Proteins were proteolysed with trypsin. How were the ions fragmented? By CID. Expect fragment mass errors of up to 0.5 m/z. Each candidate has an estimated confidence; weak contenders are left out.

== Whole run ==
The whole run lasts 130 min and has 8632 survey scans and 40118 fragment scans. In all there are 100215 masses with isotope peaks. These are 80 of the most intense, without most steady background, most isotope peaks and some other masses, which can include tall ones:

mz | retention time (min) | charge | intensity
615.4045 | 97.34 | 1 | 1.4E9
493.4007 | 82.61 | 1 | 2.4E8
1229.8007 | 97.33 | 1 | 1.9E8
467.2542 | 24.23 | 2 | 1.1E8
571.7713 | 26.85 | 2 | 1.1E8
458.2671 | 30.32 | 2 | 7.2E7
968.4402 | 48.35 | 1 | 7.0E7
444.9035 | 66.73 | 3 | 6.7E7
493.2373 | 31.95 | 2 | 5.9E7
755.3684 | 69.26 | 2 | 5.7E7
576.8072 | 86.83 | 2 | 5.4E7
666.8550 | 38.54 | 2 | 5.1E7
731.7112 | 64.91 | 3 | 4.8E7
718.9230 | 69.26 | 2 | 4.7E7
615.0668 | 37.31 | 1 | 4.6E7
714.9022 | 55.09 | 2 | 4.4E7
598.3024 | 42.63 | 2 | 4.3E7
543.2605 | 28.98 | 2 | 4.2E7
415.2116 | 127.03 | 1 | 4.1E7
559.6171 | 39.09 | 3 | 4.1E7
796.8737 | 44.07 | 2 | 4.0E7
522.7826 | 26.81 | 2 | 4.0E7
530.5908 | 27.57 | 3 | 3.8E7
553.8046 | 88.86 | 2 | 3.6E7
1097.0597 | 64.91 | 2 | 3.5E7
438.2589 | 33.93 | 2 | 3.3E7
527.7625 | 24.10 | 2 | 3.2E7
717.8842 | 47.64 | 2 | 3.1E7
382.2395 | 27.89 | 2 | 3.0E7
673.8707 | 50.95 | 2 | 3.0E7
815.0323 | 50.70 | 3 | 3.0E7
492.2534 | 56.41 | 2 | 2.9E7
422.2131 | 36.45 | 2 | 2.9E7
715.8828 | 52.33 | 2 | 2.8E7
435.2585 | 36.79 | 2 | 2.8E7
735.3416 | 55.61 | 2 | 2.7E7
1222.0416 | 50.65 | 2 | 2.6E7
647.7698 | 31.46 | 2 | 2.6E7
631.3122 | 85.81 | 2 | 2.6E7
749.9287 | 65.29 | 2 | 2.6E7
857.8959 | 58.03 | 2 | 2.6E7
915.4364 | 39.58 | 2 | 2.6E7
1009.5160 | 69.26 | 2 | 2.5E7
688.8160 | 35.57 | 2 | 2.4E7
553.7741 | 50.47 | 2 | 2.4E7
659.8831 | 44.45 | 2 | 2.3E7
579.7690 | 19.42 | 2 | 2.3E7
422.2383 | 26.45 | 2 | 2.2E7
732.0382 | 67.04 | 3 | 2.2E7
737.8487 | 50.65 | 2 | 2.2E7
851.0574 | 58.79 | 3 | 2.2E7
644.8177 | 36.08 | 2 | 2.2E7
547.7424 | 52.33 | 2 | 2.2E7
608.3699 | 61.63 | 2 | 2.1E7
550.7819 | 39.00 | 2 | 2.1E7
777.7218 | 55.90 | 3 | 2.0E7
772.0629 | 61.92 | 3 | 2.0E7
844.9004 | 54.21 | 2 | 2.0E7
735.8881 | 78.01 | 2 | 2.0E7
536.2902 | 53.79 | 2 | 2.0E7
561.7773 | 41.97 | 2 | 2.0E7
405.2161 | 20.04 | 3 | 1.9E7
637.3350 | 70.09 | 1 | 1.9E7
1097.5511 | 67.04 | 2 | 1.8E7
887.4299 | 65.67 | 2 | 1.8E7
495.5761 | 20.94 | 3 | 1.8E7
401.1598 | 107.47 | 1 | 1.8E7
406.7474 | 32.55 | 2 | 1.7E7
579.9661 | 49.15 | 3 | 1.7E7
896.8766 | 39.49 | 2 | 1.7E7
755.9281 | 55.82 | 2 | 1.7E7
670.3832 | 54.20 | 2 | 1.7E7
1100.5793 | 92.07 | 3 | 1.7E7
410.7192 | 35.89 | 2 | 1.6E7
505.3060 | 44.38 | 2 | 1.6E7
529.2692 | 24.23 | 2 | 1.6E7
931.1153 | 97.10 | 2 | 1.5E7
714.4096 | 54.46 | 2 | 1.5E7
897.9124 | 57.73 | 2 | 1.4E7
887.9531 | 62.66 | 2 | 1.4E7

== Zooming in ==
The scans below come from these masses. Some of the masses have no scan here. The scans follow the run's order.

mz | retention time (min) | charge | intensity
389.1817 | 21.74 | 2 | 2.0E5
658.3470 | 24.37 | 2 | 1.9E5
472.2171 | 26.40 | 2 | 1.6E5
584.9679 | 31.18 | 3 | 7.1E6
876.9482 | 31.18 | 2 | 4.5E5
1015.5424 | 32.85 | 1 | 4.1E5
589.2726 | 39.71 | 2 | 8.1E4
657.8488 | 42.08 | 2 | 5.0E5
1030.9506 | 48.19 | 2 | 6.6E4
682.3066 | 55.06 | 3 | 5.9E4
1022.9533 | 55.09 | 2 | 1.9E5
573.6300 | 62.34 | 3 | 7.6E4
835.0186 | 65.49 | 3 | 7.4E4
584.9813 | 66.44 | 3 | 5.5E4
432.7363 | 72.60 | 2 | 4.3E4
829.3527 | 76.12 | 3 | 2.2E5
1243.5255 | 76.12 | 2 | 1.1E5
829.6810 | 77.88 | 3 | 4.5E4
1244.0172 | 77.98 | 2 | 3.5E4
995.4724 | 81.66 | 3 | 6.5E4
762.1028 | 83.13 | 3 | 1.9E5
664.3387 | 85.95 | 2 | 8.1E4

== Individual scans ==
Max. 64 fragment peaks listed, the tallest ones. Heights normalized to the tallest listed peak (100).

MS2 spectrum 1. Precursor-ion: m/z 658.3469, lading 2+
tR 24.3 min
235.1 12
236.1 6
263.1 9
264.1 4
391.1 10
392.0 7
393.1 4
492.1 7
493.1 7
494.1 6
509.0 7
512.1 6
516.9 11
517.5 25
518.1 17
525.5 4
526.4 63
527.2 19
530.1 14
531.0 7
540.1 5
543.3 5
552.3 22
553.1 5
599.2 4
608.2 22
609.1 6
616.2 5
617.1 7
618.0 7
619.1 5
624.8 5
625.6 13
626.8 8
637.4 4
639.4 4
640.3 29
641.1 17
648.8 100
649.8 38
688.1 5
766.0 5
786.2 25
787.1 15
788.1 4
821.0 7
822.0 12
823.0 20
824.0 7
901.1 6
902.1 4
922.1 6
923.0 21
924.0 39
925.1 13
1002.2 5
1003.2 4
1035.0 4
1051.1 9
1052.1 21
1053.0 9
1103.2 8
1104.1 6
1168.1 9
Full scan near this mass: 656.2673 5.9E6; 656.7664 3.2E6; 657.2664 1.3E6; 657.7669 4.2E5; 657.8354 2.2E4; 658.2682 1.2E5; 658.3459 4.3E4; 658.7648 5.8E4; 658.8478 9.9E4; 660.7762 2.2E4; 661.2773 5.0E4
Interpretation: VLTTDPASQQAGK, probability 0.80
Fragment matches:
235.1 12 (unassigned)
236.1 6 (unassigned)
263.1 9 (unassigned)
264.1 4 (unassigned)
391.1 10 (unassigned)
392.0 7 (unassigned)
393.1 4 (unassigned)
492.1 7 (unassigned)
493.1 7 (unassigned)
494.1 6 (unassigned)
509.0 7 (unassigned)
512.1 6 (unassigned)
516.9 11 (unassigned)
517.5 25 (unassigned)
518.1 17 (unassigned)
525.5 4 (unassigned)
526.4 63 (unassigned)
527.2 19 (unassigned)
530.1 14 (b5)
531.0 7 (unassigned)
540.1 5 (unassigned)
543.3 5 (unassigned)
552.3 22 (y11²⁺)
553.1 5 (unassigned)
599.2 4 (unassigned)
608.2 22 (unassigned)
609.1 6 (unassigned)
616.2 5 (unassigned)
617.1 7 (unassigned)
618.0 7 (unassigned)
619.1 5 (unassigned)
624.8 5 (unassigned)
625.6 13 (unassigned)
626.8 8 (unassigned)
637.4 4 (unassigned)
639.4 4 (unassigned)
640.3 29 (unassigned)
641.1 17 (unassigned)
648.8 100 (unassigned)
649.8 38 (unassigned)
688.1 5 (unassigned)
766.0 5 (unassigned)
786.2 25 (y8)
787.1 15 (y8 13C)
788.1 4 (unassigned)
821.0 7 (unassigned)
822.0 12 (unassigned)
823.0 20 (unassigned)
824.0 7 (unassigned)
901.1 6 (unassigned)
902.1 4 (unassigned)
922.1 6 (unassigned)
923.0 21 (unassigned)
924.0 39 (unassigned)
925.1 13 (unassigned)
1002.2 5 (unassigned)
1003.2 4 (unassigned)
1035.0 4 (unassigned)
1051.1 9 (unassigned)
1052.1 21 (unassigned)
1053.0 9 (unassigned)
1103.2 8 (unassigned)
1104.1 6 (unassigned)
1168.1 9 (unassigned)

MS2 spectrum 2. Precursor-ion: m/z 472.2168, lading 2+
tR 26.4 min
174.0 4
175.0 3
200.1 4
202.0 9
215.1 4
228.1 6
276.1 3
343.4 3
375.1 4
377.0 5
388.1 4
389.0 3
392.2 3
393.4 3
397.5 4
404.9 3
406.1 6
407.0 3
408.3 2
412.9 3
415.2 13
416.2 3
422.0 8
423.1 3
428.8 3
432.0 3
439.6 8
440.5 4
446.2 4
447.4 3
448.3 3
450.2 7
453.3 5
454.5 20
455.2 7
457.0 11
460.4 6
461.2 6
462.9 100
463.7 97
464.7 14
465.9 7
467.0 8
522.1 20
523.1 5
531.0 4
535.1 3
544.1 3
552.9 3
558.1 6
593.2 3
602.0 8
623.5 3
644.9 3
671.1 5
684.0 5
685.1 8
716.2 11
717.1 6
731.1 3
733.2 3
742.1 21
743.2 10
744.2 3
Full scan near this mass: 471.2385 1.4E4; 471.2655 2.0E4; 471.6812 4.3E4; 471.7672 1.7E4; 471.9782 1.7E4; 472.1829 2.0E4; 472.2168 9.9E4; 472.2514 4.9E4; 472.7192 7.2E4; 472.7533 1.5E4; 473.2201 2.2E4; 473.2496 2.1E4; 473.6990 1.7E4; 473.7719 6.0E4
Interpretation: NSGYFEAR, probability 0.99
Fragment matches:
174.0 4 (a2)
175.0 3 (unassigned)
200.1 4 (unassigned)
202.0 9 (b2)
215.1 4 (unassigned)
228.1 6 (unassigned)
276.1 3 (unassigned)
343.4 3 (unassigned)
375.1 4 (y3)
377.0 5 (unassigned)
388.1 4 (unassigned)
389.0 3 (unassigned)
392.2 3 (unassigned)
393.4 3 (unassigned)
397.5 4 (unassigned)
404.9 3 (unassigned)
406.1 6 (unassigned)
407.0 3 (unassigned)
408.3 2 (unassigned)
412.9 3 (unassigned)
415.2 13 (y7²⁺)
416.2 3 (unassigned)
422.0 8 (b4)
423.1 3 (b4 13C)
428.8 3 (unassigned)
432.0 3 (unassigned)
439.6 8 (unassigned)
440.5 4 (unassigned)
446.2 4 (unassigned)
447.4 3 (unassigned)
448.3 3 (unassigned)
450.2 7 (unassigned)
453.3 5 (unassigned)
454.5 20 (unassigned)
455.2 7 (unassigned)
457.0 11 (unassigned)
460.4 6 (unassigned)
461.2 6 (unassigned)
462.9 100 (prec-H2O²⁺)
463.7 97 (unassigned)
464.7 14 (unassigned)
465.9 7 (unassigned)
467.0 8 (unassigned)
522.1 20 (y4)
523.1 5 (y4 13C)
531.0 4 (unassigned)
535.1 3 (unassigned)
544.1 3 (unassigned)
552.9 3 (unassigned)
558.1 6 (unassigned)
593.2 3 (unassigned)
602.0 8 (unassigned)
623.5 3 (unassigned)
644.9 3 (unassigned)
671.1 5 (unassigned)
684.0 5 (unassigned)
685.1 8 (y5)
716.2 11 (unassigned)
717.1 6 (unassigned)
731.1 3 (unassigned)
733.2 3 (unassigned)
742.1 21 (y6)
743.2 10 (y6 13C)
744.2 3 (unassigned)

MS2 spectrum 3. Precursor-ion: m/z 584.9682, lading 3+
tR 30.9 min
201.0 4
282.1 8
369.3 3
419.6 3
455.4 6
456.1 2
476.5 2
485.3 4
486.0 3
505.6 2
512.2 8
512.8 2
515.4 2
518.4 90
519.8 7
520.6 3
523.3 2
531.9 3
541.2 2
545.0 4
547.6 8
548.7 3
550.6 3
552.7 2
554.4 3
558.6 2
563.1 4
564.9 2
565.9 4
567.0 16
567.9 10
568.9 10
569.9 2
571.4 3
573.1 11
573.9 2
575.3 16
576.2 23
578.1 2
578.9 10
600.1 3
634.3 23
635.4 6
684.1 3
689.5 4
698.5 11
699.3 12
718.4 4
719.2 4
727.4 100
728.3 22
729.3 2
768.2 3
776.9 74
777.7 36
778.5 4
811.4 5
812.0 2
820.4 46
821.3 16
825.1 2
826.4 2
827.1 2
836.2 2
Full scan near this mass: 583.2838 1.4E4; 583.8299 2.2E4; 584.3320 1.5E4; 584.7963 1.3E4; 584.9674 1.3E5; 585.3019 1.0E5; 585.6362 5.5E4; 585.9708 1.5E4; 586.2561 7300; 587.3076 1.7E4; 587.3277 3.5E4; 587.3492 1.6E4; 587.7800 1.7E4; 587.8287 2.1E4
Interpretation: ISVGETQEATHPNTLR, probability 0.99
Fragment matches:
201.0 4 (b2)
282.1 8 (b3-H2O)
369.3 3 (unassigned)
419.6 3 (unassigned)
455.4 6 (y8²⁺)
456.1 2 (unassigned)
476.5 2 (unassigned)
485.3 4 (unassigned)
486.0 3 (unassigned)
505.6 2 (unassigned)
512.2 8 (unassigned)
512.8 2 (unassigned)
515.4 2 (unassigned)
518.4 90 (y14³⁺)
519.8 7 (y9²⁺)
520.6 3 (unassigned)
523.3 2 (unassigned)
531.9 3 (unassigned)
541.2 2 (unassigned)
545.0 4 (unassigned)
547.6 8 (y15³⁺)
548.7 3 (unassigned)
550.6 3 (unassigned)
552.7 2 (unassigned)
554.4 3 (unassigned)
558.6 2 (unassigned)
563.1 4 (unassigned)
564.9 2 (unassigned)
565.9 4 (unassigned)
567.0 16 (unassigned)
567.9 10 (unassigned)
568.9 10 (unassigned)
569.9 2 (unassigned)
571.4 3 (unassigned)
573.1 11 (unassigned)
573.9 2 (unassigned)
575.3 16 (y10-NH3²⁺ or y10-H2O²⁺)
576.2 23 (unassigned)
578.1 2 (unassigned)
578.9 10 (unassigned)
600.1 3 (unassigned)
634.3 23 (y11²⁺)
635.4 6 (unassigned)
684.1 3 (unassigned)
689.5 4 (unassigned)
698.5 11 (unassigned)
699.3 12 (y12²⁺)
718.4 4 (unassigned)
719.2 4 (unassigned)
727.4 100 (y13²⁺)
728.3 22 (unassigned)
729.3 2 (unassigned)
768.2 3 (unassigned)
776.9 74 (y14²⁺)
777.7 36 (unassigned)
778.5 4 (unassigned)
811.4 5 (unassigned)
812.0 2 (unassigned)
820.4 46 (y15²⁺)
821.3 16 (unassigned)
825.1 2 (unassigned)
826.4 2 (unassigned)
827.1 2 (unassigned)
836.2 2 (unassigned)

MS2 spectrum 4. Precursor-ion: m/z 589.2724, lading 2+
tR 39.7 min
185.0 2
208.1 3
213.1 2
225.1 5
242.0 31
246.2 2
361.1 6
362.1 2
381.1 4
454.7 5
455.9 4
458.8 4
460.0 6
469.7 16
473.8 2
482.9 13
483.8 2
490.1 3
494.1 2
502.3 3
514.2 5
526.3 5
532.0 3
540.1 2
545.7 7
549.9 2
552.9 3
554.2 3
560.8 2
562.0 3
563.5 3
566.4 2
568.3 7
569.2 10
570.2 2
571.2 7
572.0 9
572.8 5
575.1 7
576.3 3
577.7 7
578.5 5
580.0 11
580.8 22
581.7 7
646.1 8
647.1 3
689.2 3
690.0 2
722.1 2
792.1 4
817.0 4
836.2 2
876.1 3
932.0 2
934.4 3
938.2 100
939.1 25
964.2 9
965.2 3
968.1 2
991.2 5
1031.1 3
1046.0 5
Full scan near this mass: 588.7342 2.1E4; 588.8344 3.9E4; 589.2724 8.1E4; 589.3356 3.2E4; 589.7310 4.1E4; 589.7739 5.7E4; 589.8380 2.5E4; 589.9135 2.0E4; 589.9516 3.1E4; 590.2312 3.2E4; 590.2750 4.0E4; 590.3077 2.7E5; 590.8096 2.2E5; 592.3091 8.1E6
Interpretation: GEDTEWVDVK, probability 0.90
Fragment matches:
185.0 2 (unassigned)
208.1 3 (unassigned)
213.1 2 (unassigned)
225.1 5 (unassigned)
242.0 31 (unassigned)
246.2 2 (y2)
361.1 6 (y3)
362.1 2 (unassigned)
381.1 4 (unassigned)
454.7 5 (unassigned)
455.9 4 (unassigned)
458.8 4 (unassigned)
460.0 6 (y4)
469.7 16 (unassigned)
473.8 2 (unassigned)
482.9 13 (unassigned)
483.8 2 (unassigned)
490.1 3 (unassigned)
494.1 2 (unassigned)
502.3 3 (unassigned)
514.2 5 (unassigned)
526.3 5 (unassigned)
532.0 3 (b5)
540.1 2 (unassigned)
545.7 7 (unassigned)
549.9 2 (unassigned)
552.9 3 (unassigned)
554.2 3 (unassigned)
560.8 2 (unassigned)
562.0 3 (unassigned)
563.5 3 (unassigned)
566.4 2 (unassigned)
568.3 7 (unassigned)
569.2 10 (unassigned)
570.2 2 (unassigned)
571.2 7 (unassigned)
572.0 9 (unassigned)
572.8 5 (unassigned)
575.1 7 (unassigned)
576.3 3 (unassigned)
577.7 7 (unassigned)
578.5 5 (unassigned)
580.0 11 (prec-H2O²⁺)
580.8 22 (unassigned)
581.7 7 (unassigned)
646.1 8 (y5)
647.1 3 (y5 13C)
689.2 3 (unassigned)
690.0 2 (unassigned)
722.1 2 (unassigned)
792.1 4 (unassigned)
817.0 4 (unassigned)
836.2 2 (unassigned)
876.1 3 (y7)
932.0 2 (b8)
934.4 3 (unassigned)
938.2 100 (unassigned)
939.1 25 (unassigned)
964.2 9 (unassigned)
965.2 3 (unassigned)
968.1 2 (unassigned)
991.2 5 (y8)
1031.1 3 (b9)
1046.0 5 (unassigned)

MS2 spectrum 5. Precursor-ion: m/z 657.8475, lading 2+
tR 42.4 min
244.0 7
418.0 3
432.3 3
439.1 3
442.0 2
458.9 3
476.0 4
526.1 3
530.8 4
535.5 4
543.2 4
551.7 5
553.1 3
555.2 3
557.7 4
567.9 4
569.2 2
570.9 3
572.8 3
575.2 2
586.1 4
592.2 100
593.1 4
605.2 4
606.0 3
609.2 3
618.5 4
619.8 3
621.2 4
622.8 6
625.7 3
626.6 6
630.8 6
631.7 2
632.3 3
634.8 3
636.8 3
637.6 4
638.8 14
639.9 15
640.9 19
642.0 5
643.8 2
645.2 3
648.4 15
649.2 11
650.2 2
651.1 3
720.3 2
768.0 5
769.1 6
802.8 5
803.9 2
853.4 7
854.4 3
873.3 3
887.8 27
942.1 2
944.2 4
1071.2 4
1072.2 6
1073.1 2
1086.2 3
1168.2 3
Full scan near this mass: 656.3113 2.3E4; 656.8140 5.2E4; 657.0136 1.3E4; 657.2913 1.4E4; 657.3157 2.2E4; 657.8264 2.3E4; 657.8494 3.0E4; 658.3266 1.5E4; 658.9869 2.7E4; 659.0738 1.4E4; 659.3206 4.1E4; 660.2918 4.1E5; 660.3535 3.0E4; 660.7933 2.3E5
Interpretation: VAEAAENVLEAAK, probability 0.90
Fragment matches:
244.0 7 (unassigned)
418.0 3 (y4)
432.3 3 (unassigned)
439.1 3 (unassigned)
442.0 2 (b5)
458.9 3 (unassigned)
476.0 4 (unassigned)
526.1 3 (unassigned)
530.8 4 (unassigned)
535.5 4 (unassigned)
543.2 4 (unassigned)
551.7 5 (unassigned)
553.1 3 (b6-H2O)
555.2 3 (unassigned)
557.7 4 (unassigned)
567.9 4 (unassigned)
569.2 2 (unassigned)
570.9 3 (b6)
572.8 3 (unassigned)
575.2 2 (unassigned)
586.1 4 (unassigned)
592.2 100 (unassigned)
593.1 4 (unassigned)
605.2 4 (unassigned)
606.0 3 (unassigned)
609.2 3 (unassigned)
618.5 4 (unassigned)
619.8 3 (unassigned)
621.2 4 (unassigned)
622.8 6 (unassigned)
625.7 3 (unassigned)
626.6 6 (unassigned)
630.8 6 (unassigned)
631.7 2 (unassigned)
632.3 3 (unassigned)
634.8 3 (unassigned)
636.8 3 (unassigned)
637.6 4 (unassigned)
638.8 14 (unassigned)
639.9 15 (unassigned)
640.9 19 (unassigned)
642.0 5 (unassigned)
643.8 2 (unassigned)
645.2 3 (unassigned)
648.4 15 (prec-H2O²⁺)
649.2 11 (unassigned)
650.2 2 (unassigned)
651.1 3 (unassigned)
720.3 2 (unassigned)
768.0 5 (unassigned)
769.1 6 (unassigned)
802.8 5 (unassigned)
803.9 2 (unassigned)
853.4 7 (unassigned)
854.4 3 (unassigned)
873.3 3 (y8)
887.8 27 (unassigned)
942.1 2 (unassigned)
944.2 4 (y9)
1071.2 4 (unassigned)
1072.2 6 (unassigned)
1073.1 2 (unassigned)
1086.2 3 (unassigned)
1168.2 3 (unassigned)

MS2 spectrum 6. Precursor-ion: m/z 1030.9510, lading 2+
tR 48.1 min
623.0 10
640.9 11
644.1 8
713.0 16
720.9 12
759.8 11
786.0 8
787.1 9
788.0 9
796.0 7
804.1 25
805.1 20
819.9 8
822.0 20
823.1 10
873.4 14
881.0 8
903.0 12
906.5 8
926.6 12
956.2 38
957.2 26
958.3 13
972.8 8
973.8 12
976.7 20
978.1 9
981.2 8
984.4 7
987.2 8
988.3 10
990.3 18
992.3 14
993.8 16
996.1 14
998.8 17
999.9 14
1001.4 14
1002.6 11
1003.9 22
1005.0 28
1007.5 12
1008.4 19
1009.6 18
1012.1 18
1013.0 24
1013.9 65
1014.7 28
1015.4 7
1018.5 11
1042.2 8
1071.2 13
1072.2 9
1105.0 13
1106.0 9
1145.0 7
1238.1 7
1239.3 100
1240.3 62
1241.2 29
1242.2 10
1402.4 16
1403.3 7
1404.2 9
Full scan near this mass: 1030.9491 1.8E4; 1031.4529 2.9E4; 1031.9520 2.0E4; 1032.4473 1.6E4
Interpretation: YSM[Oxidation]C[Carbamidomethyl]TYPADPNQELDLK, probability 0.90
Fragment matches:
623.0 10 (unassigned)
640.9 11 (b5-H2O)
644.1 8 (unassigned)
713.0 16 (unassigned)
720.9 12 (unassigned)
759.8 11 (unassigned)
786.0 8 (unassigned)
787.1 9 (unassigned)
788.0 9 (unassigned)
796.0 7 (unassigned)
804.1 25 (b6-H2O)
805.1 20 (unassigned)
819.9 8 (unassigned)
822.0 20 (b6)
823.1 10 (b6 13C)
873.4 14 (unassigned)
881.0 8 (unassigned)
903.0 12 (unassigned)
906.5 8 (unassigned)
926.6 12 (unassigned)
956.2 38 (y8)
957.2 26 (y8 13C)
958.3 13 (unassigned)
972.8 8 (unassigned)
973.8 12 (unassigned)
976.7 20 (unassigned)
978.1 9 (unassigned)
981.2 8 (unassigned)
984.4 7 (unassigned)
987.2 8 (unassigned)
988.3 10 (unassigned)
990.3 18 (b8)
992.3 14 (unassigned)
993.8 16 (unassigned)
996.1 14 (unassigned)
998.8 17 (unassigned)
999.9 14 (unassigned)
1001.4 14 (unassigned)
1002.6 11 (unassigned)
1003.9 22 (unassigned)
1005.0 28 (unassigned)
1007.5 12 (unassigned)
1008.4 19 (unassigned)
1009.6 18 (unassigned)
1012.1 18 (unassigned)
1013.0 24 (unassigned)
1013.9 65 (unassigned)
1014.7 28 (unassigned)
1015.4 7 (unassigned)
1018.5 11 (unassigned)
1042.2 8 (unassigned)
1071.2 13 (y9)
1072.2 9 (y9 13C)
1105.0 13 (b9)
1106.0 9 (b9 13C)
1145.0 7 (unassigned)
1238.1 7 (unassigned)
1239.3 100 (y11)
1240.3 62 (y11 13C)
1241.2 29 (unassigned)
1242.2 10 (unassigned)
1402.4 16 (y12)
1403.3 7 (y12 13C)
1404.2 9 (unassigned)

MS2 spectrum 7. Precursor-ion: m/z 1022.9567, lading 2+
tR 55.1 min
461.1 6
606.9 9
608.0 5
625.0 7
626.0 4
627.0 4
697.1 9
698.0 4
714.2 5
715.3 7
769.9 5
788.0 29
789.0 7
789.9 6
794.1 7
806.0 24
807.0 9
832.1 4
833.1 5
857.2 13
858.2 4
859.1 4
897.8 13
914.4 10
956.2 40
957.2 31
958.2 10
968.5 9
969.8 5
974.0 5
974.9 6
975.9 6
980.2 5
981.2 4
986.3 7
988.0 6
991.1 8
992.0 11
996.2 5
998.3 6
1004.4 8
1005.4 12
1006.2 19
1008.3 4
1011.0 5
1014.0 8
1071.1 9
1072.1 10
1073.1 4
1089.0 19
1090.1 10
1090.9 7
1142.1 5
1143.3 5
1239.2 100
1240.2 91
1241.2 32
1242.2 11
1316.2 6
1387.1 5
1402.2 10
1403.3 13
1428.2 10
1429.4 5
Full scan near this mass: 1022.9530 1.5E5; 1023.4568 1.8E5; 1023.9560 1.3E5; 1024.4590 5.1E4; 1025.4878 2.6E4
Against scan 6, this peptide measures about 15.99 Da lighter. Shared peaks include scan 6's y8, y9, y11 and y12. Shifted by that mass: scan 6's b6 to 806.0, b8 to 974.0, b9 to 1089.0.
Interpretation: YSMC[Carbamidomethyl]TYPADPNQELDLK, probability 0.99
Fragment matches:
461.1 6 (unassigned)
606.9 9 (unassigned)
608.0 5 (unassigned)
625.0 7 (b5-H2O)
626.0 4 (unassigned)
627.0 4 (unassigned)
697.1 9 (unassigned)
698.0 4 (unassigned)
714.2 5 (unassigned)
715.3 7 (unassigned)
769.9 5 (unassigned)
788.0 29 (b6-H2O)
789.0 7 (b6-H2O 13C)
789.9 6 (unassigned)
794.1 7 (unassigned)
806.0 24 (b6)
807.0 9 (b6 13C)
832.1 4 (y14²⁺)
833.1 5 (unassigned)
857.2 13 (unassigned)
858.2 4 (unassigned)
859.1 4 (y7)
897.8 13 (y15²⁺)
914.4 10 (unassigned)
956.2 40 (y8)
957.2 31 (y8 13C)
958.2 10 (unassigned)
968.5 9 (unassigned)
969.8 5 (unassigned)
974.0 5 (b8)
974.9 6 (unassigned)
975.9 6 (unassigned)
980.2 5 (unassigned)
981.2 4 (unassigned)
986.3 7 (unassigned)
988.0 6 (unassigned)
991.1 8 (unassigned)
992.0 11 (unassigned)
996.2 5 (unassigned)
998.3 6 (unassigned)
1004.4 8 (unassigned)
1005.4 12 (unassigned)
1006.2 19 (unassigned)
1008.3 4 (unassigned)
1011.0 5 (unassigned)
1014.0 8 (unassigned)
1071.1 9 (y9)
1072.1 10 (unassigned)
1073.1 4 (unassigned)
1089.0 19 (b9)
1090.1 10 (b9 13C)
1090.9 7 (unassigned)
1142.1 5 (unassigned)
1143.3 5 (unassigned)
1239.2 100 (y11)
1240.2 91 (y11 13C)
1241.2 32 (unassigned)
1242.2 11 (unassigned)
1316.2 6 (unassigned)
1387.1 5 (unassigned)
1402.2 10 (y12)
1403.3 13 (unassigned)
1428.2 10 (b12)
1429.4 5 (unassigned)

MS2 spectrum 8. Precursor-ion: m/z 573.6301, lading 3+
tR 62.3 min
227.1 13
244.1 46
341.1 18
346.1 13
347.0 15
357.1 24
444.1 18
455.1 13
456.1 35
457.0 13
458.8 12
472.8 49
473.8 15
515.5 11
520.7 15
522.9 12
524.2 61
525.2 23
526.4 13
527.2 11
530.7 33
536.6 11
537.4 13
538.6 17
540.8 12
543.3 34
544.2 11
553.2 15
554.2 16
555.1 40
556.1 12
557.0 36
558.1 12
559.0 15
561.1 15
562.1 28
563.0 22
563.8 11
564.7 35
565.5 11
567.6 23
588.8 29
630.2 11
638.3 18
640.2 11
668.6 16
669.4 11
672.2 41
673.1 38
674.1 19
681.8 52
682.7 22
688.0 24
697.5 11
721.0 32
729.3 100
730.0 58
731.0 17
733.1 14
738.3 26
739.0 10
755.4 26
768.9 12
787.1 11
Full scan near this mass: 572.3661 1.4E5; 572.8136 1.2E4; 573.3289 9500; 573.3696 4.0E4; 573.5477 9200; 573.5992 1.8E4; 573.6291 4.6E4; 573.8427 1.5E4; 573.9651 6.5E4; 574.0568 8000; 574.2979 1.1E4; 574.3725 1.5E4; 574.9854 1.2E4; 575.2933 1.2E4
Interpretation: HAYVDFSNLEVSIPK, probability 0.99
Fragment matches:
227.1 13 (unassigned)
244.1 46 (y2)
341.1 18 (unassigned)
346.1 13 (unassigned)
347.0 15 (unassigned)
357.1 24 (y3)
444.1 18 (y4)
455.1 13 (unassigned)
456.1 35 (unassigned)
457.0 13 (unassigned)
458.8 12 (unassigned)
472.8 49 (unassigned)
473.8 15 (unassigned)
515.5 11 (unassigned)
520.7 15 (unassigned)
522.9 12 (unassigned)
524.2 61 (b9²⁺)
525.2 23 (unassigned)
526.4 13 (unassigned)
527.2 11 (unassigned)
530.7 33 (unassigned)
536.6 11 (unassigned)
537.4 13 (unassigned)
538.6 17 (unassigned)
540.8 12 (unassigned)
543.3 34 (y5)
544.2 11 (y5 13C)
553.2 15 (unassigned)
554.2 16 (unassigned)
555.1 40 (unassigned)
556.1 12 (unassigned)
557.0 36 (unassigned)
558.1 12 (unassigned)
559.0 15 (unassigned)
561.1 15 (unassigned)
562.1 28 (unassigned)
563.0 22 (unassigned)
563.8 11 (unassigned)
564.7 35 (unassigned)
565.5 11 (unassigned)
567.6 23 (unassigned)
588.8 29 (b10²⁺)
630.2 11 (unassigned)
638.3 18 (b11²⁺)
640.2 11 (unassigned)
668.6 16 (unassigned)
669.4 11 (unassigned)
672.2 41 (y6)
673.1 38 (unassigned)
674.1 19 (unassigned)
681.8 52 (b12²⁺)
682.7 22 (unassigned)
688.0 24 (unassigned)
697.5 11 (unassigned)
721.0 32 (unassigned)
729.3 100 (unassigned)
730.0 58 (unassigned)
731.0 17 (unassigned)
733.1 14 (b6)
738.3 26 (b13²⁺)
739.0 10 (unassigned)
755.4 26 (unassigned)
768.9 12 (unassigned)
787.1 11 (b14²⁺)

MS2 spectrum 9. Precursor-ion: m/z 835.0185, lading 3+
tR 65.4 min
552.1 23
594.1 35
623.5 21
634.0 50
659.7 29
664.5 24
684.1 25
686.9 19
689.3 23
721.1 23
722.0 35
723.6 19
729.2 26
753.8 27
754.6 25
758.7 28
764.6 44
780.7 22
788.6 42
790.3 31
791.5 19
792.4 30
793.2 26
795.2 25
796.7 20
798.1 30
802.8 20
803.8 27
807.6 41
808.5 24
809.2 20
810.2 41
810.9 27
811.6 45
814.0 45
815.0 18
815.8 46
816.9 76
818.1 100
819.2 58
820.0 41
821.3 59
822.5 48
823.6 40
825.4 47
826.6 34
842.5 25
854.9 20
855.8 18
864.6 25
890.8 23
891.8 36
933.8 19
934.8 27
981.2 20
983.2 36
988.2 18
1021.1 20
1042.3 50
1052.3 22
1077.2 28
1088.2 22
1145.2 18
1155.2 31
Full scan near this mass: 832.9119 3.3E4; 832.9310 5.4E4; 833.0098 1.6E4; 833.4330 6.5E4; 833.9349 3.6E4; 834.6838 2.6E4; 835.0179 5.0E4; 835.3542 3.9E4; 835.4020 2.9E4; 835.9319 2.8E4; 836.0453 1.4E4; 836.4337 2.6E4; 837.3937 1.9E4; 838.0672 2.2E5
Interpretation: DLVDIM[Oxidation]YGENGPDFGAASDGDGDR isolated at M+1, probability 0.75
Fragment matches:
552.1 23 (unassigned)
594.1 35 (unassigned)
623.5 21 (unassigned)
634.0 50 (y6)
659.7 29 (unassigned)
664.5 24 (unassigned)
684.1 25 (unassigned)
686.9 19 (unassigned)
689.3 23 (unassigned)
721.1 23 (unassigned)
722.0 35 (unassigned)
723.6 19 (unassigned)
729.2 26 (unassigned)
753.8 27 (unassigned)
754.6 25 (unassigned)
758.7 28 (unassigned)
764.6 44 (unassigned)
780.7 22 (unassigned)
788.6 42 (unassigned)
790.3 31 (y16²⁺)
791.5 19 (unassigned)
792.4 30 (y8)
793.2 26 (unassigned)
795.2 25 (unassigned)
796.7 20 (unassigned)
798.1 30 (unassigned)
802.8 20 (unassigned)
803.8 27 (unassigned)
807.6 41 (unassigned)
808.5 24 (unassigned)
809.2 20 (unassigned)
810.2 41 (unassigned)
810.9 27 (unassigned)
811.6 45 (unassigned)
814.0 45 (unassigned)
815.0 18 (unassigned)
815.8 46 (unassigned)
816.9 76 (unassigned)
818.1 100 (unassigned)
819.2 58 (unassigned)
820.0 41 (unassigned)
821.3 59 (unassigned)
822.5 48 (unassigned)
823.6 40 (unassigned)
825.4 47 (unassigned)
826.6 34 (unassigned)
842.5 25 (unassigned)
854.9 20 (unassigned)
855.8 18 (unassigned)
864.6 25 (unassigned)
890.8 23 (unassigned)
891.8 36 (unassigned)
933.8 19 (unassigned)
934.8 27 (b18²⁺)
981.2 20 (unassigned)
983.2 36 (unassigned)
988.2 18 (unassigned)
1021.1 20 (b20²⁺)
1042.3 50 (unassigned)
1052.3 22 (unassigned)
1077.2 28 (unassigned)
1088.2 22 (y21²⁺)
1145.2 18 (unassigned)
1155.2 31 (unassigned)

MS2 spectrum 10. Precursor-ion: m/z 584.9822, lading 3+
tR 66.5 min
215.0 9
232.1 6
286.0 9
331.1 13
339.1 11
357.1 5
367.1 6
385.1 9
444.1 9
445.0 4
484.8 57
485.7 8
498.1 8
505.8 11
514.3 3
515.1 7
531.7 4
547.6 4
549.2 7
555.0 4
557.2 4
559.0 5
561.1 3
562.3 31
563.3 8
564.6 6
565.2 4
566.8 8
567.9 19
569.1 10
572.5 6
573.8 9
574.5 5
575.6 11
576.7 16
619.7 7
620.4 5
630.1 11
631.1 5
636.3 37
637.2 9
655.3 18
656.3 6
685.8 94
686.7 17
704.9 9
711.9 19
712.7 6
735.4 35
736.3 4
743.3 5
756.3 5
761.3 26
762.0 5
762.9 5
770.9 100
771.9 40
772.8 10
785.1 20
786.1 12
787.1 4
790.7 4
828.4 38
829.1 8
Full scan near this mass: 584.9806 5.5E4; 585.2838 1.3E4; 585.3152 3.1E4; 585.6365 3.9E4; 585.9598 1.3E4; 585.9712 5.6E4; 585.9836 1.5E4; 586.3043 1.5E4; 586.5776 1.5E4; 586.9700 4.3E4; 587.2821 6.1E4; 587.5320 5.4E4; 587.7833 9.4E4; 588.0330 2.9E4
Interpretation: YHLELEPQLDALVGR, probability 0.95
Fragment matches:
215.0 9 (y2-NH3)
232.1 6 (y2)
286.0 9 (unassigned)
331.1 13 (y3)
339.1 11 (unassigned)
357.1 5 (unassigned)
367.1 6 (unassigned)
385.1 9 (unassigned)
444.1 9 (y4)
445.0 4 (unassigned)
484.8 57 (y9²⁺)
485.7 8 (unassigned)
498.1 8 (y5-NH3)
505.8 11 (b8²⁺)
514.3 3 (unassigned)
515.1 7 (y5)
531.7 4 (unassigned)
547.6 4 (unassigned)
549.2 7 (y10²⁺)
555.0 4 (unassigned)
557.2 4 (unassigned)
559.0 5 (unassigned)
561.1 3 (unassigned)
562.3 31 (b9²⁺)
563.3 8 (unassigned)
564.6 6 (unassigned)
565.2 4 (unassigned)
566.8 8 (unassigned)
567.9 19 (unassigned)
569.1 10 (unassigned)
572.5 6 (unassigned)
573.8 9 (unassigned)
574.5 5 (unassigned)
575.6 11 (unassigned)
576.7 16 (unassigned)
619.7 7 (b10²⁺)
620.4 5 (unassigned)
630.1 11 (y6)
631.1 5 (y6 13C)
636.3 37 (unassigned)
637.2 9 (unassigned)
655.3 18 (b11²⁺)
656.3 6 (unassigned)
685.8 94 (unassigned)
686.7 17 (unassigned)
704.9 9 (unassigned)
711.9 19 (b12²⁺)
712.7 6 (unassigned)
735.4 35 (unassigned)
736.3 4 (unassigned)
743.3 5 (y7)
756.3 5 (unassigned)
761.3 26 (b13²⁺)
762.0 5 (unassigned)
762.9 5 (unassigned)
770.9 100 (unassigned)
771.9 40 (unassigned)
772.8 10 (unassigned)
785.1 20 (b6)
786.1 12 (b6 13C)
787.1 4 (unassigned)
790.7 4 (unassigned)
828.4 38 (unassigned)
829.1 8 (unassigned)

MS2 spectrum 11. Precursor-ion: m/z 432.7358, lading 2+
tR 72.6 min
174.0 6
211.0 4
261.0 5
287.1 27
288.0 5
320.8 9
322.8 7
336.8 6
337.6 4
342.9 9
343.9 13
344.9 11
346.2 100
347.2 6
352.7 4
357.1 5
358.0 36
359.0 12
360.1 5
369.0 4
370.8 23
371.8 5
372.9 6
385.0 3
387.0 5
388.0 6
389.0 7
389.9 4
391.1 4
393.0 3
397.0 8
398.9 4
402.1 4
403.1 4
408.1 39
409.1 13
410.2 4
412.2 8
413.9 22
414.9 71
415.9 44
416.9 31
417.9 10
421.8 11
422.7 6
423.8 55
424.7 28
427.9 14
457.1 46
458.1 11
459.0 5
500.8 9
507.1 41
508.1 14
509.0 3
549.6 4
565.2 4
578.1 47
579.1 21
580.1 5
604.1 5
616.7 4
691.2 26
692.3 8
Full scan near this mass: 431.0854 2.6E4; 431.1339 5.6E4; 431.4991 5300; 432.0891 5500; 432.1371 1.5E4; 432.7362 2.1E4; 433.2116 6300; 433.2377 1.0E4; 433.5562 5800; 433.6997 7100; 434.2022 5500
Interpretation: [Acetyl]-MLAVFNK, probability 0.98
Fragment matches:
174.0 6 (b1)
211.0 4 (unassigned)
261.0 5 (y2)
287.1 27 (b2)
288.0 5 (unassigned)
320.8 9 (unassigned)
322.8 7 (unassigned)
336.8 6 (unassigned)
337.6 4 (unassigned)
342.9 9 (unassigned)
343.9 13 (unassigned)
344.9 11 (unassigned)
346.2 100 (y6²⁺)
347.2 6 (unassigned)
352.7 4 (unassigned)
357.1 5 (unassigned)
358.0 36 (b3)
359.0 12 (b3 13C)
360.1 5 (unassigned)
369.0 4 (unassigned)
370.8 23 (unassigned)
371.8 5 (unassigned)
372.9 6 (unassigned)
385.0 3 (unassigned)
387.0 5 (unassigned)
388.0 6 (unassigned)
389.0 7 (unassigned)
389.9 4 (unassigned)
391.1 4 (y3-NH3)
393.0 3 (unassigned)
397.0 8 (unassigned)
398.9 4 (unassigned)
402.1 4 (unassigned)
403.1 4 (unassigned)
408.1 39 (y3)
409.1 13 (y3 13C)
410.2 4 (unassigned)
412.2 8 (unassigned)
413.9 22 (unassigned)
414.9 71 (unassigned)
415.9 44 (unassigned)
416.9 31 (unassigned)
417.9 10 (unassigned)
421.8 11 (unassigned)
422.7 6 (unassigned)
423.8 55 (prec-H2O²⁺)
424.7 28 (unassigned)
427.9 14 (unassigned)
457.1 46 (b4)
458.1 11 (b4 13C)
459.0 5 (unassigned)
500.8 9 (unassigned)
507.1 41 (y4)
508.1 14 (y4 13C)
509.0 3 (unassigned)
549.6 4 (unassigned)
565.2 4 (unassigned)
578.1 47 (y5)
579.1 21 (y5 13C)
580.1 5 (unassigned)
604.1 5 (b5)
616.7 4 (unassigned)
691.2 26 (y6)
692.3 8 (y6 13C)

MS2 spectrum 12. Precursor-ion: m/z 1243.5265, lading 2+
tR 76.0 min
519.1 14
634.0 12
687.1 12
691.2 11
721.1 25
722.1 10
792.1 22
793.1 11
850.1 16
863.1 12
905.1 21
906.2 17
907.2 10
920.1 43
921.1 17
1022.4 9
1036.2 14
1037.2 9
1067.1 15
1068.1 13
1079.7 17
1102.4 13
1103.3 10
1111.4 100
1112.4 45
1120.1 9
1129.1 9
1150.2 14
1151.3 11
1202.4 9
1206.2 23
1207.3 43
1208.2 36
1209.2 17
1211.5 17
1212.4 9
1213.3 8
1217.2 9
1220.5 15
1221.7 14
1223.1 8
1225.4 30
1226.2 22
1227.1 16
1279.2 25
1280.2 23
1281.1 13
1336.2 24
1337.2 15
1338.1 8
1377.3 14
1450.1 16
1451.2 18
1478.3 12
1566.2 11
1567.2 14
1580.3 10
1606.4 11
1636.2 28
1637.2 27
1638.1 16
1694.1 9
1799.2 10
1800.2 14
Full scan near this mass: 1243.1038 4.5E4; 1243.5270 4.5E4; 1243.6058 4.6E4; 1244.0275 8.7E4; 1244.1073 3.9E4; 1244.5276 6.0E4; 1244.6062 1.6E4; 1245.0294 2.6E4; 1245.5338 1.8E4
Interpretation: DLVDIMYGENGPDFGAASDGDGDR, probability 0.99
Fragment matches:
519.1 14 (y5)
634.0 12 (y6)
687.1 12 (b6)
691.2 11 (unassigned)
721.1 25 (y7)
722.1 10 (y7 13C)
792.1 22 (y8)
793.1 11 (y8 13C)
850.1 16 (b7)
863.1 12 (y9)
905.1 21 (unassigned)
906.2 17 (unassigned)
907.2 10 (unassigned)
920.1 43 (y10)
921.1 17 (y10 13C)
1022.4 9 (y20²⁺)
1036.2 14 (b9)
1037.2 9 (b9 13C)
1067.1 15 (y11)
1068.1 13 (y11 13C)
1079.7 17 (y21²⁺)
1102.4 13 (unassigned)
1103.3 10 (unassigned)
1111.4 100 (unassigned)
1112.4 45 (unassigned)
1120.1 9 (unassigned)
1129.1 9 (unassigned)
1150.2 14 (b10)
1151.3 11 (b10 13C)
1202.4 9 (unassigned)
1206.2 23 (unassigned)
1207.3 43 (b11)
1208.2 36 (b11 13C)
1209.2 17 (unassigned)
1211.5 17 (unassigned)
1212.4 9 (unassigned)
1213.3 8 (unassigned)
1217.2 9 (unassigned)
1220.5 15 (unassigned)
1221.7 14 (unassigned)
1223.1 8 (unassigned)
1225.4 30 (unassigned)
1226.2 22 (unassigned)
1227.1 16 (unassigned)
1279.2 25 (y13)
1280.2 23 (y13 13C)
1281.1 13 (unassigned)
1336.2 24 (y14)
1337.2 15 (y14 13C)
1338.1 8 (unassigned)
1377.3 14 (unassigned)
1450.1 16 (y15)
1451.2 18 (unassigned)
1478.3 12 (unassigned)
1566.2 11 (unassigned)
1567.2 14 (unassigned)
1580.3 10 (unassigned)
1606.4 11 (b15-NH3)
1636.2 28 (y17)
1637.2 27 (y17 13C)
1638.1 16 (unassigned)
1694.1 9 (unassigned)
1799.2 10 (unassigned)
1800.2 14 (unassigned)

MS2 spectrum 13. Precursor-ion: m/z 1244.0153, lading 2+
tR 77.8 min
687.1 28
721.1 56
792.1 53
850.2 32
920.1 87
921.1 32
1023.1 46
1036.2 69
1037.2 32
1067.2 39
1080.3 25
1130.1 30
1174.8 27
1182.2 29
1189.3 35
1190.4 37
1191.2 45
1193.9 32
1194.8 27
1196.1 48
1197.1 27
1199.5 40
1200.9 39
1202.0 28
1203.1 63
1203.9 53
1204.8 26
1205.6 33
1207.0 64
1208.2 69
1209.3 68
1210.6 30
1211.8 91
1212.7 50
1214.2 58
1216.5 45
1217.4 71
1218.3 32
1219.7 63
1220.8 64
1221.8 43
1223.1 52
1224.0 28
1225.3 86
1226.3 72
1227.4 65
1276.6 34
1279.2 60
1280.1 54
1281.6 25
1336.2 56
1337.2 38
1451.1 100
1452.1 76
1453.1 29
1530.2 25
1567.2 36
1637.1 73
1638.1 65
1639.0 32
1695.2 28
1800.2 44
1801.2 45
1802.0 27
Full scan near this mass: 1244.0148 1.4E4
Relative to scan 12, the neutral mass is about 0.98 Da heavier. The peaks in common include scan 12's b7, b9, y7, y8, y10, y11, y13 and y14.
Interpretation: DLVDIMYGEN[Deamidated]GPDFGAASDGDGDR, probability 0.90
Fragment matches:
687.1 28 (b6)
721.1 56 (y7)
792.1 53 (y8)
850.2 32 (b7)
920.1 87 (y10)
921.1 32 (y10 13C)
1023.1 46 (unassigned)
1036.2 69 (b9)
1037.2 32 (b9 13C)
1067.2 39 (y11)
1080.3 25 (y21²⁺)
1130.1 30 (unassigned)
1174.8 27 (unassigned)
1182.2 29 (y12)
1189.3 35 (unassigned)
1190.4 37 (unassigned)
1191.2 45 (b11-NH3)
1193.9 32 (unassigned)
1194.8 27 (unassigned)
1196.1 48 (unassigned)
1197.1 27 (unassigned)
1199.5 40 (unassigned)
1200.9 39 (unassigned)
1202.0 28 (unassigned)
1203.1 63 (unassigned)
1203.9 53 (unassigned)
1204.8 26 (unassigned)
1205.6 33 (unassigned)
1207.0 64 (unassigned)
1208.2 69 (b11)
1209.3 68 (unassigned)
1210.6 30 (unassigned)
1211.8 91 (unassigned)
1212.7 50 (unassigned)
1214.2 58 (unassigned)
1216.5 45 (unassigned)
1217.4 71 (unassigned)
1218.3 32 (unassigned)
1219.7 63 (unassigned)
1220.8 64 (unassigned)
1221.8 43 (unassigned)
1223.1 52 (unassigned)
1224.0 28 (unassigned)
1225.3 86 (unassigned)
1226.3 72 (unassigned)
1227.4 65 (unassigned)
1276.6 34 (unassigned)
1279.2 60 (y13)
1280.1 54 (y13 13C)
1281.6 25 (unassigned)
1336.2 56 (y14)
1337.2 38 (y14 13C)
1451.1 100 (y15)
1452.1 76 (y15 13C)
1453.1 29 (unassigned)
1530.2 25 (unassigned)
1567.2 36 (unassigned)
1637.1 73 (y17)
1638.1 65 (y17 13C)
1639.0 32 (unassigned)
1695.2 28 (unassigned)
1800.2 44 (y18)
1801.2 45 (y18 13C)
1802.0 27 (unassigned)

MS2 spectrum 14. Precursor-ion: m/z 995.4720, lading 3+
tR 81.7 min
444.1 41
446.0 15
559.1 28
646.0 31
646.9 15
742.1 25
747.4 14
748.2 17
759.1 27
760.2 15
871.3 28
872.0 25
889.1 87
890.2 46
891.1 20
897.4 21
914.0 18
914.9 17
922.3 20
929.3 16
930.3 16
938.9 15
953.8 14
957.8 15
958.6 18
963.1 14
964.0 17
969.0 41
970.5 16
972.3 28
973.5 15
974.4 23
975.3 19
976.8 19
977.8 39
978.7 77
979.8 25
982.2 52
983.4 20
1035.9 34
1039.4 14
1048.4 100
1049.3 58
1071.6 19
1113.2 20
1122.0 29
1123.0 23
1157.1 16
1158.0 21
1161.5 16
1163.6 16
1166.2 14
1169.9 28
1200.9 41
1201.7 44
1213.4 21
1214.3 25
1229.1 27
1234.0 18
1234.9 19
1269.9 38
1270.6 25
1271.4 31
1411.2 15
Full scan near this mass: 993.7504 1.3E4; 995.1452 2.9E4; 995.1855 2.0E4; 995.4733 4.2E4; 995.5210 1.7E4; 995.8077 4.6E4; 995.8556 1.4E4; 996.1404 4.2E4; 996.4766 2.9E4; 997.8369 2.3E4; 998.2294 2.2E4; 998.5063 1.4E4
Interpretation: TASGEPGAAFPGNPFDFSAM[Oxidation]SGLLSDPSIK, probability 0.90
Fragment matches:
444.1 41 (y4)
446.0 15 (b5)
559.1 28 (y5)
646.0 31 (y6)
646.9 15 (y6 13C)
742.1 25 (b9)
747.4 14 (unassigned)
748.2 17 (unassigned)
759.1 27 (y7)
760.2 15 (y7 13C)
871.3 28 (unassigned)
872.0 25 (unassigned)
889.1 87 (b10)
890.2 46 (b10 13C)
891.1 20 (unassigned)
897.4 21 (unassigned)
914.0 18 (unassigned)
914.9 17 (unassigned)
922.3 20 (unassigned)
929.3 16 (y9)
930.3 16 (unassigned)
938.9 15 (unassigned)
953.8 14 (unassigned)
957.8 15 (unassigned)
958.6 18 (unassigned)
963.1 14 (unassigned)
964.0 17 (unassigned)
969.0 41 (unassigned)
970.5 16 (unassigned)
972.3 28 (unassigned)
973.5 15 (unassigned)
974.4 23 (unassigned)
975.3 19 (unassigned)
976.8 19 (unassigned)
977.8 39 (unassigned)
978.7 77 (unassigned)
979.8 25 (unassigned)
982.2 52 (unassigned)
983.4 20 (unassigned)
1035.9 34 (unassigned)
1039.4 14 (y20-H2O²⁺)
1048.4 100 (y20²⁺)
1049.3 58 (unassigned)
1071.6 19 (unassigned)
1113.2 20 (unassigned)
1122.0 29 (y21²⁺)
1123.0 23 (unassigned)
1157.1 16 (unassigned)
1158.0 21 (unassigned)
1161.5 16 (unassigned)
1163.6 16 (unassigned)
1166.2 14 (unassigned)
1169.9 28 (b24²⁺)
1200.9 41 (unassigned)
1201.7 44 (unassigned)
1213.4 21 (b25²⁺)
1214.3 25 (unassigned)
1229.1 27 (unassigned)
1234.0 18 (unassigned)
1234.9 19 (unassigned)
1269.9 38 (y25²⁺)
1270.6 25 (unassigned)
1271.4 31 (b26²⁺)
1411.2 15 (unassigned)

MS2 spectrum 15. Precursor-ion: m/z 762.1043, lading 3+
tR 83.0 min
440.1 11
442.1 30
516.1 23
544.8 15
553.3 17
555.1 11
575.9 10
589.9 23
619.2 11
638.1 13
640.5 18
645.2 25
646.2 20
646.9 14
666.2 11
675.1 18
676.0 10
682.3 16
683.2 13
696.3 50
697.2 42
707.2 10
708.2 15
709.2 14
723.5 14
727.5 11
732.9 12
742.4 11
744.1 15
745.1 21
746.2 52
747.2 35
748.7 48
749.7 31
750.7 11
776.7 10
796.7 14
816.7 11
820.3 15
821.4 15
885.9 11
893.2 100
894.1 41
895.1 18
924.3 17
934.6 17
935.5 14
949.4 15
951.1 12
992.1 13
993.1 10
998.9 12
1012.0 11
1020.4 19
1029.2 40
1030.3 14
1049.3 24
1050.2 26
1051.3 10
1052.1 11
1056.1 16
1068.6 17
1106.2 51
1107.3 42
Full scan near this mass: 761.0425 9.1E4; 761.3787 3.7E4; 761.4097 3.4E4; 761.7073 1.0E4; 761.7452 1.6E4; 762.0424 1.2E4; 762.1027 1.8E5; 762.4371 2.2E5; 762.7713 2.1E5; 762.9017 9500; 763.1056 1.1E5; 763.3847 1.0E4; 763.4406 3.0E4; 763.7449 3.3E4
Interpretation: VKPDVLLGLSGVGGVFTEEVLR, probability 0.99
Fragment matches:
440.1 11 (b4)
442.1 30 (unassigned)
516.1 23 (y4)
544.8 15 (unassigned)
553.3 17 (unassigned)
555.1 11 (unassigned)
575.9 10 (unassigned)
589.9 23 (b12²⁺)
619.2 11 (unassigned)
638.1 13 (unassigned)
640.5 18 (unassigned)
645.2 25 (y5)
646.2 20 (unassigned)
646.9 14 (unassigned)
666.2 11 (unassigned)
675.1 18 (y13²⁺)
676.0 10 (unassigned)
682.3 16 (unassigned)
683.2 13 (unassigned)
696.3 50 (b15²⁺)
697.2 42 (unassigned)
707.2 10 (unassigned)
708.2 15 (unassigned)
709.2 14 (unassigned)
723.5 14 (unassigned)
727.5 11 (unassigned)
732.9 12 (unassigned)
742.4 11 (unassigned)
744.1 15 (unassigned)
745.1 21 (unassigned)
746.2 52 (y6)
747.2 35 (unassigned)
748.7 48 (unassigned)
749.7 31 (unassigned)
750.7 11 (unassigned)
776.7 10 (unassigned)
796.7 14 (unassigned)
816.7 11 (y16²⁺)
820.3 15 (b17²⁺)
821.4 15 (unassigned)
885.9 11 (unassigned)
893.2 100 (y7)
894.1 41 (y7 13C)
895.1 18 (unassigned)
924.3 17 (unassigned)
934.6 17 (unassigned)
935.5 14 (unassigned)
949.4 15 (b19²⁺)
951.1 12 (unassigned)
992.1 13 (unassigned)
993.1 10 (unassigned)
998.9 12 (b20²⁺)
1012.0 11 (unassigned)
1020.4 19 (unassigned)
1029.2 40 (y20²⁺)
1030.3 14 (unassigned)
1049.3 24 (y9)
1050.2 26 (unassigned)
1051.3 10 (unassigned)
1052.1 11 (unassigned)
1056.1 16 (unassigned)
1068.6 17 (unassigned)
1106.2 51 (y10)
1107.3 42 (y10 13C)

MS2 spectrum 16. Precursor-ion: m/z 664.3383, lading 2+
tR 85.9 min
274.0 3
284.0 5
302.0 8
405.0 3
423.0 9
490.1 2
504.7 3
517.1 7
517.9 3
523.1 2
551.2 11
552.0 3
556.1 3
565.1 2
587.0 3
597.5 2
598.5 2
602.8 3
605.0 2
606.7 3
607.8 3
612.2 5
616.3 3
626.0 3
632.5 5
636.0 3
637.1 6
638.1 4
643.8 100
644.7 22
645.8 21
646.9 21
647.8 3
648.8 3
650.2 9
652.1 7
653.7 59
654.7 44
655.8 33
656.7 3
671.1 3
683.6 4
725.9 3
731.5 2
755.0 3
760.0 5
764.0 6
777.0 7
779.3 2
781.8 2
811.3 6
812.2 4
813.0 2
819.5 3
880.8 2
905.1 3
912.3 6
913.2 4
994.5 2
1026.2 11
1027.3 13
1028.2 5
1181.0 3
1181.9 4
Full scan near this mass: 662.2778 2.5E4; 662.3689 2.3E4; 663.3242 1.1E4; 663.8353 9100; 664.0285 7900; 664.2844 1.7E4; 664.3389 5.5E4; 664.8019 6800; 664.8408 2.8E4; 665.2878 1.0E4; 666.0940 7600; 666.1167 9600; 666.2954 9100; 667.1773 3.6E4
Interpretation: DWNTFLQYLK, probability 0.50; DWNTFIQYLK, probability 0.50
Mass alone cannot separate the I and L versions.
Fragment matches for the first candidate:
274.0 3 (a2)
284.0 5 (b2-H2O)
302.0 8 (b2)
405.0 3 (y3-H2O)
423.0 9 (y3)
490.1 2 (unassigned)
504.7 3 (unassigned)
517.1 7 (b4)
517.9 3 (b4 13C)
523.1 2 (unassigned)
551.2 11 (y4)
552.0 3 (unassigned)
556.1 3 (unassigned)
565.1 2 (unassigned)
587.0 3 (unassigned)
597.5 2 (unassigned)
598.5 2 (unassigned)
602.8 3 (unassigned)
605.0 2 (unassigned)
606.7 3 (unassigned)
607.8 3 (unassigned)
612.2 5 (unassigned)
616.3 3 (unassigned)
626.0 3 (unassigned)
632.5 5 (unassigned)
636.0 3 (unassigned)
637.1 6 (unassigned)
638.1 4 (unassigned)
643.8 100 (unassigned)
644.7 22 (unassigned)
645.8 21 (unassigned)
646.9 21 (b5-NH3)
647.8 3 (b5-NH3 13C)
648.8 3 (unassigned)
650.2 9 (unassigned)
652.1 7 (unassigned)
653.7 59 (unassigned)
654.7 44 (unassigned)
655.8 33 (unassigned)
656.7 3 (unassigned)
671.1 3 (unassigned)
683.6 4 (unassigned)
725.9 3 (unassigned)
731.5 2 (unassigned)
755.0 3 (unassigned)
760.0 5 (unassigned)
764.0 6 (unassigned)
777.0 7 (b6)
779.3 2 (unassigned)
781.8 2 (unassigned)
811.3 6 (y6)
812.2 4 (unassigned)
813.0 2 (unassigned)
819.5 3 (unassigned)
880.8 2 (unassigned)
905.1 3 (unassigned)
912.3 6 (y7)
913.2 4 (y7 13C)
994.5 2 (unassigned)
1026.2 11 (y8)
1027.3 13 (unassigned)
1028.2 5 (unassigned)
1181.0 3 (unassigned)
1181.9 4 (unassigned)

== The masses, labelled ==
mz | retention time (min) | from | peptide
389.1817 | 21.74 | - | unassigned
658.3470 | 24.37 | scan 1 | VLTTDPASQQAGK (uncertain)
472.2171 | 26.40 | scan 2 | NSGYFEAR
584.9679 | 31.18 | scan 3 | ISVGETQEATHPNTLR
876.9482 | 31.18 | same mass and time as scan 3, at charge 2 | ISVGETQEATHPNTLR
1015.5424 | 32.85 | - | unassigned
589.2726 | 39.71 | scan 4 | GEDTEWVDVK
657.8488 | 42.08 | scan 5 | VAEAAENVLEAAK
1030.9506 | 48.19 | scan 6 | YSM[Oxidation]C[Carbamidomethyl]TYPADPNQELDLK
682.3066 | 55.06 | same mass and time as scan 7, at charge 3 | YSMC[Carbamidomethyl]TYPADPNQELDLK
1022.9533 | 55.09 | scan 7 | YSMC[Carbamidomethyl]TYPADPNQELDLK
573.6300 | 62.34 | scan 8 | HAYVDFSNLEVSIPK
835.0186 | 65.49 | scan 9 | DLVDIM[Oxidation]YGENGPDFGAASDGDGDR isolated at M+1 (uncertain)
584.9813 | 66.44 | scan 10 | YHLELEPQLDALVGR
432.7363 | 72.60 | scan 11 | [Acetyl]-MLAVFNK
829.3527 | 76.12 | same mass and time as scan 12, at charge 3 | DLVDIMYGENGPDFGAASDGDGDR
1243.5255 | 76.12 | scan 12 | DLVDIMYGENGPDFGAASDGDGDR
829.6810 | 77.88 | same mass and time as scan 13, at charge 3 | DLVDIMYGEN[Deamidated]GPDFGAASDGDGDR
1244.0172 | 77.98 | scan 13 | DLVDIMYGEN[Deamidated]GPDFGAASDGDGDR
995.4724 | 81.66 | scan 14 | TASGEPGAAFPGNPFDFSAM[Oxidation]SGLLSDPSIK
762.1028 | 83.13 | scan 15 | VKPDVLLGLSGVGGVFTEEVLR
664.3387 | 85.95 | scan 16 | DWNTFLQYLK (I or L uncertain)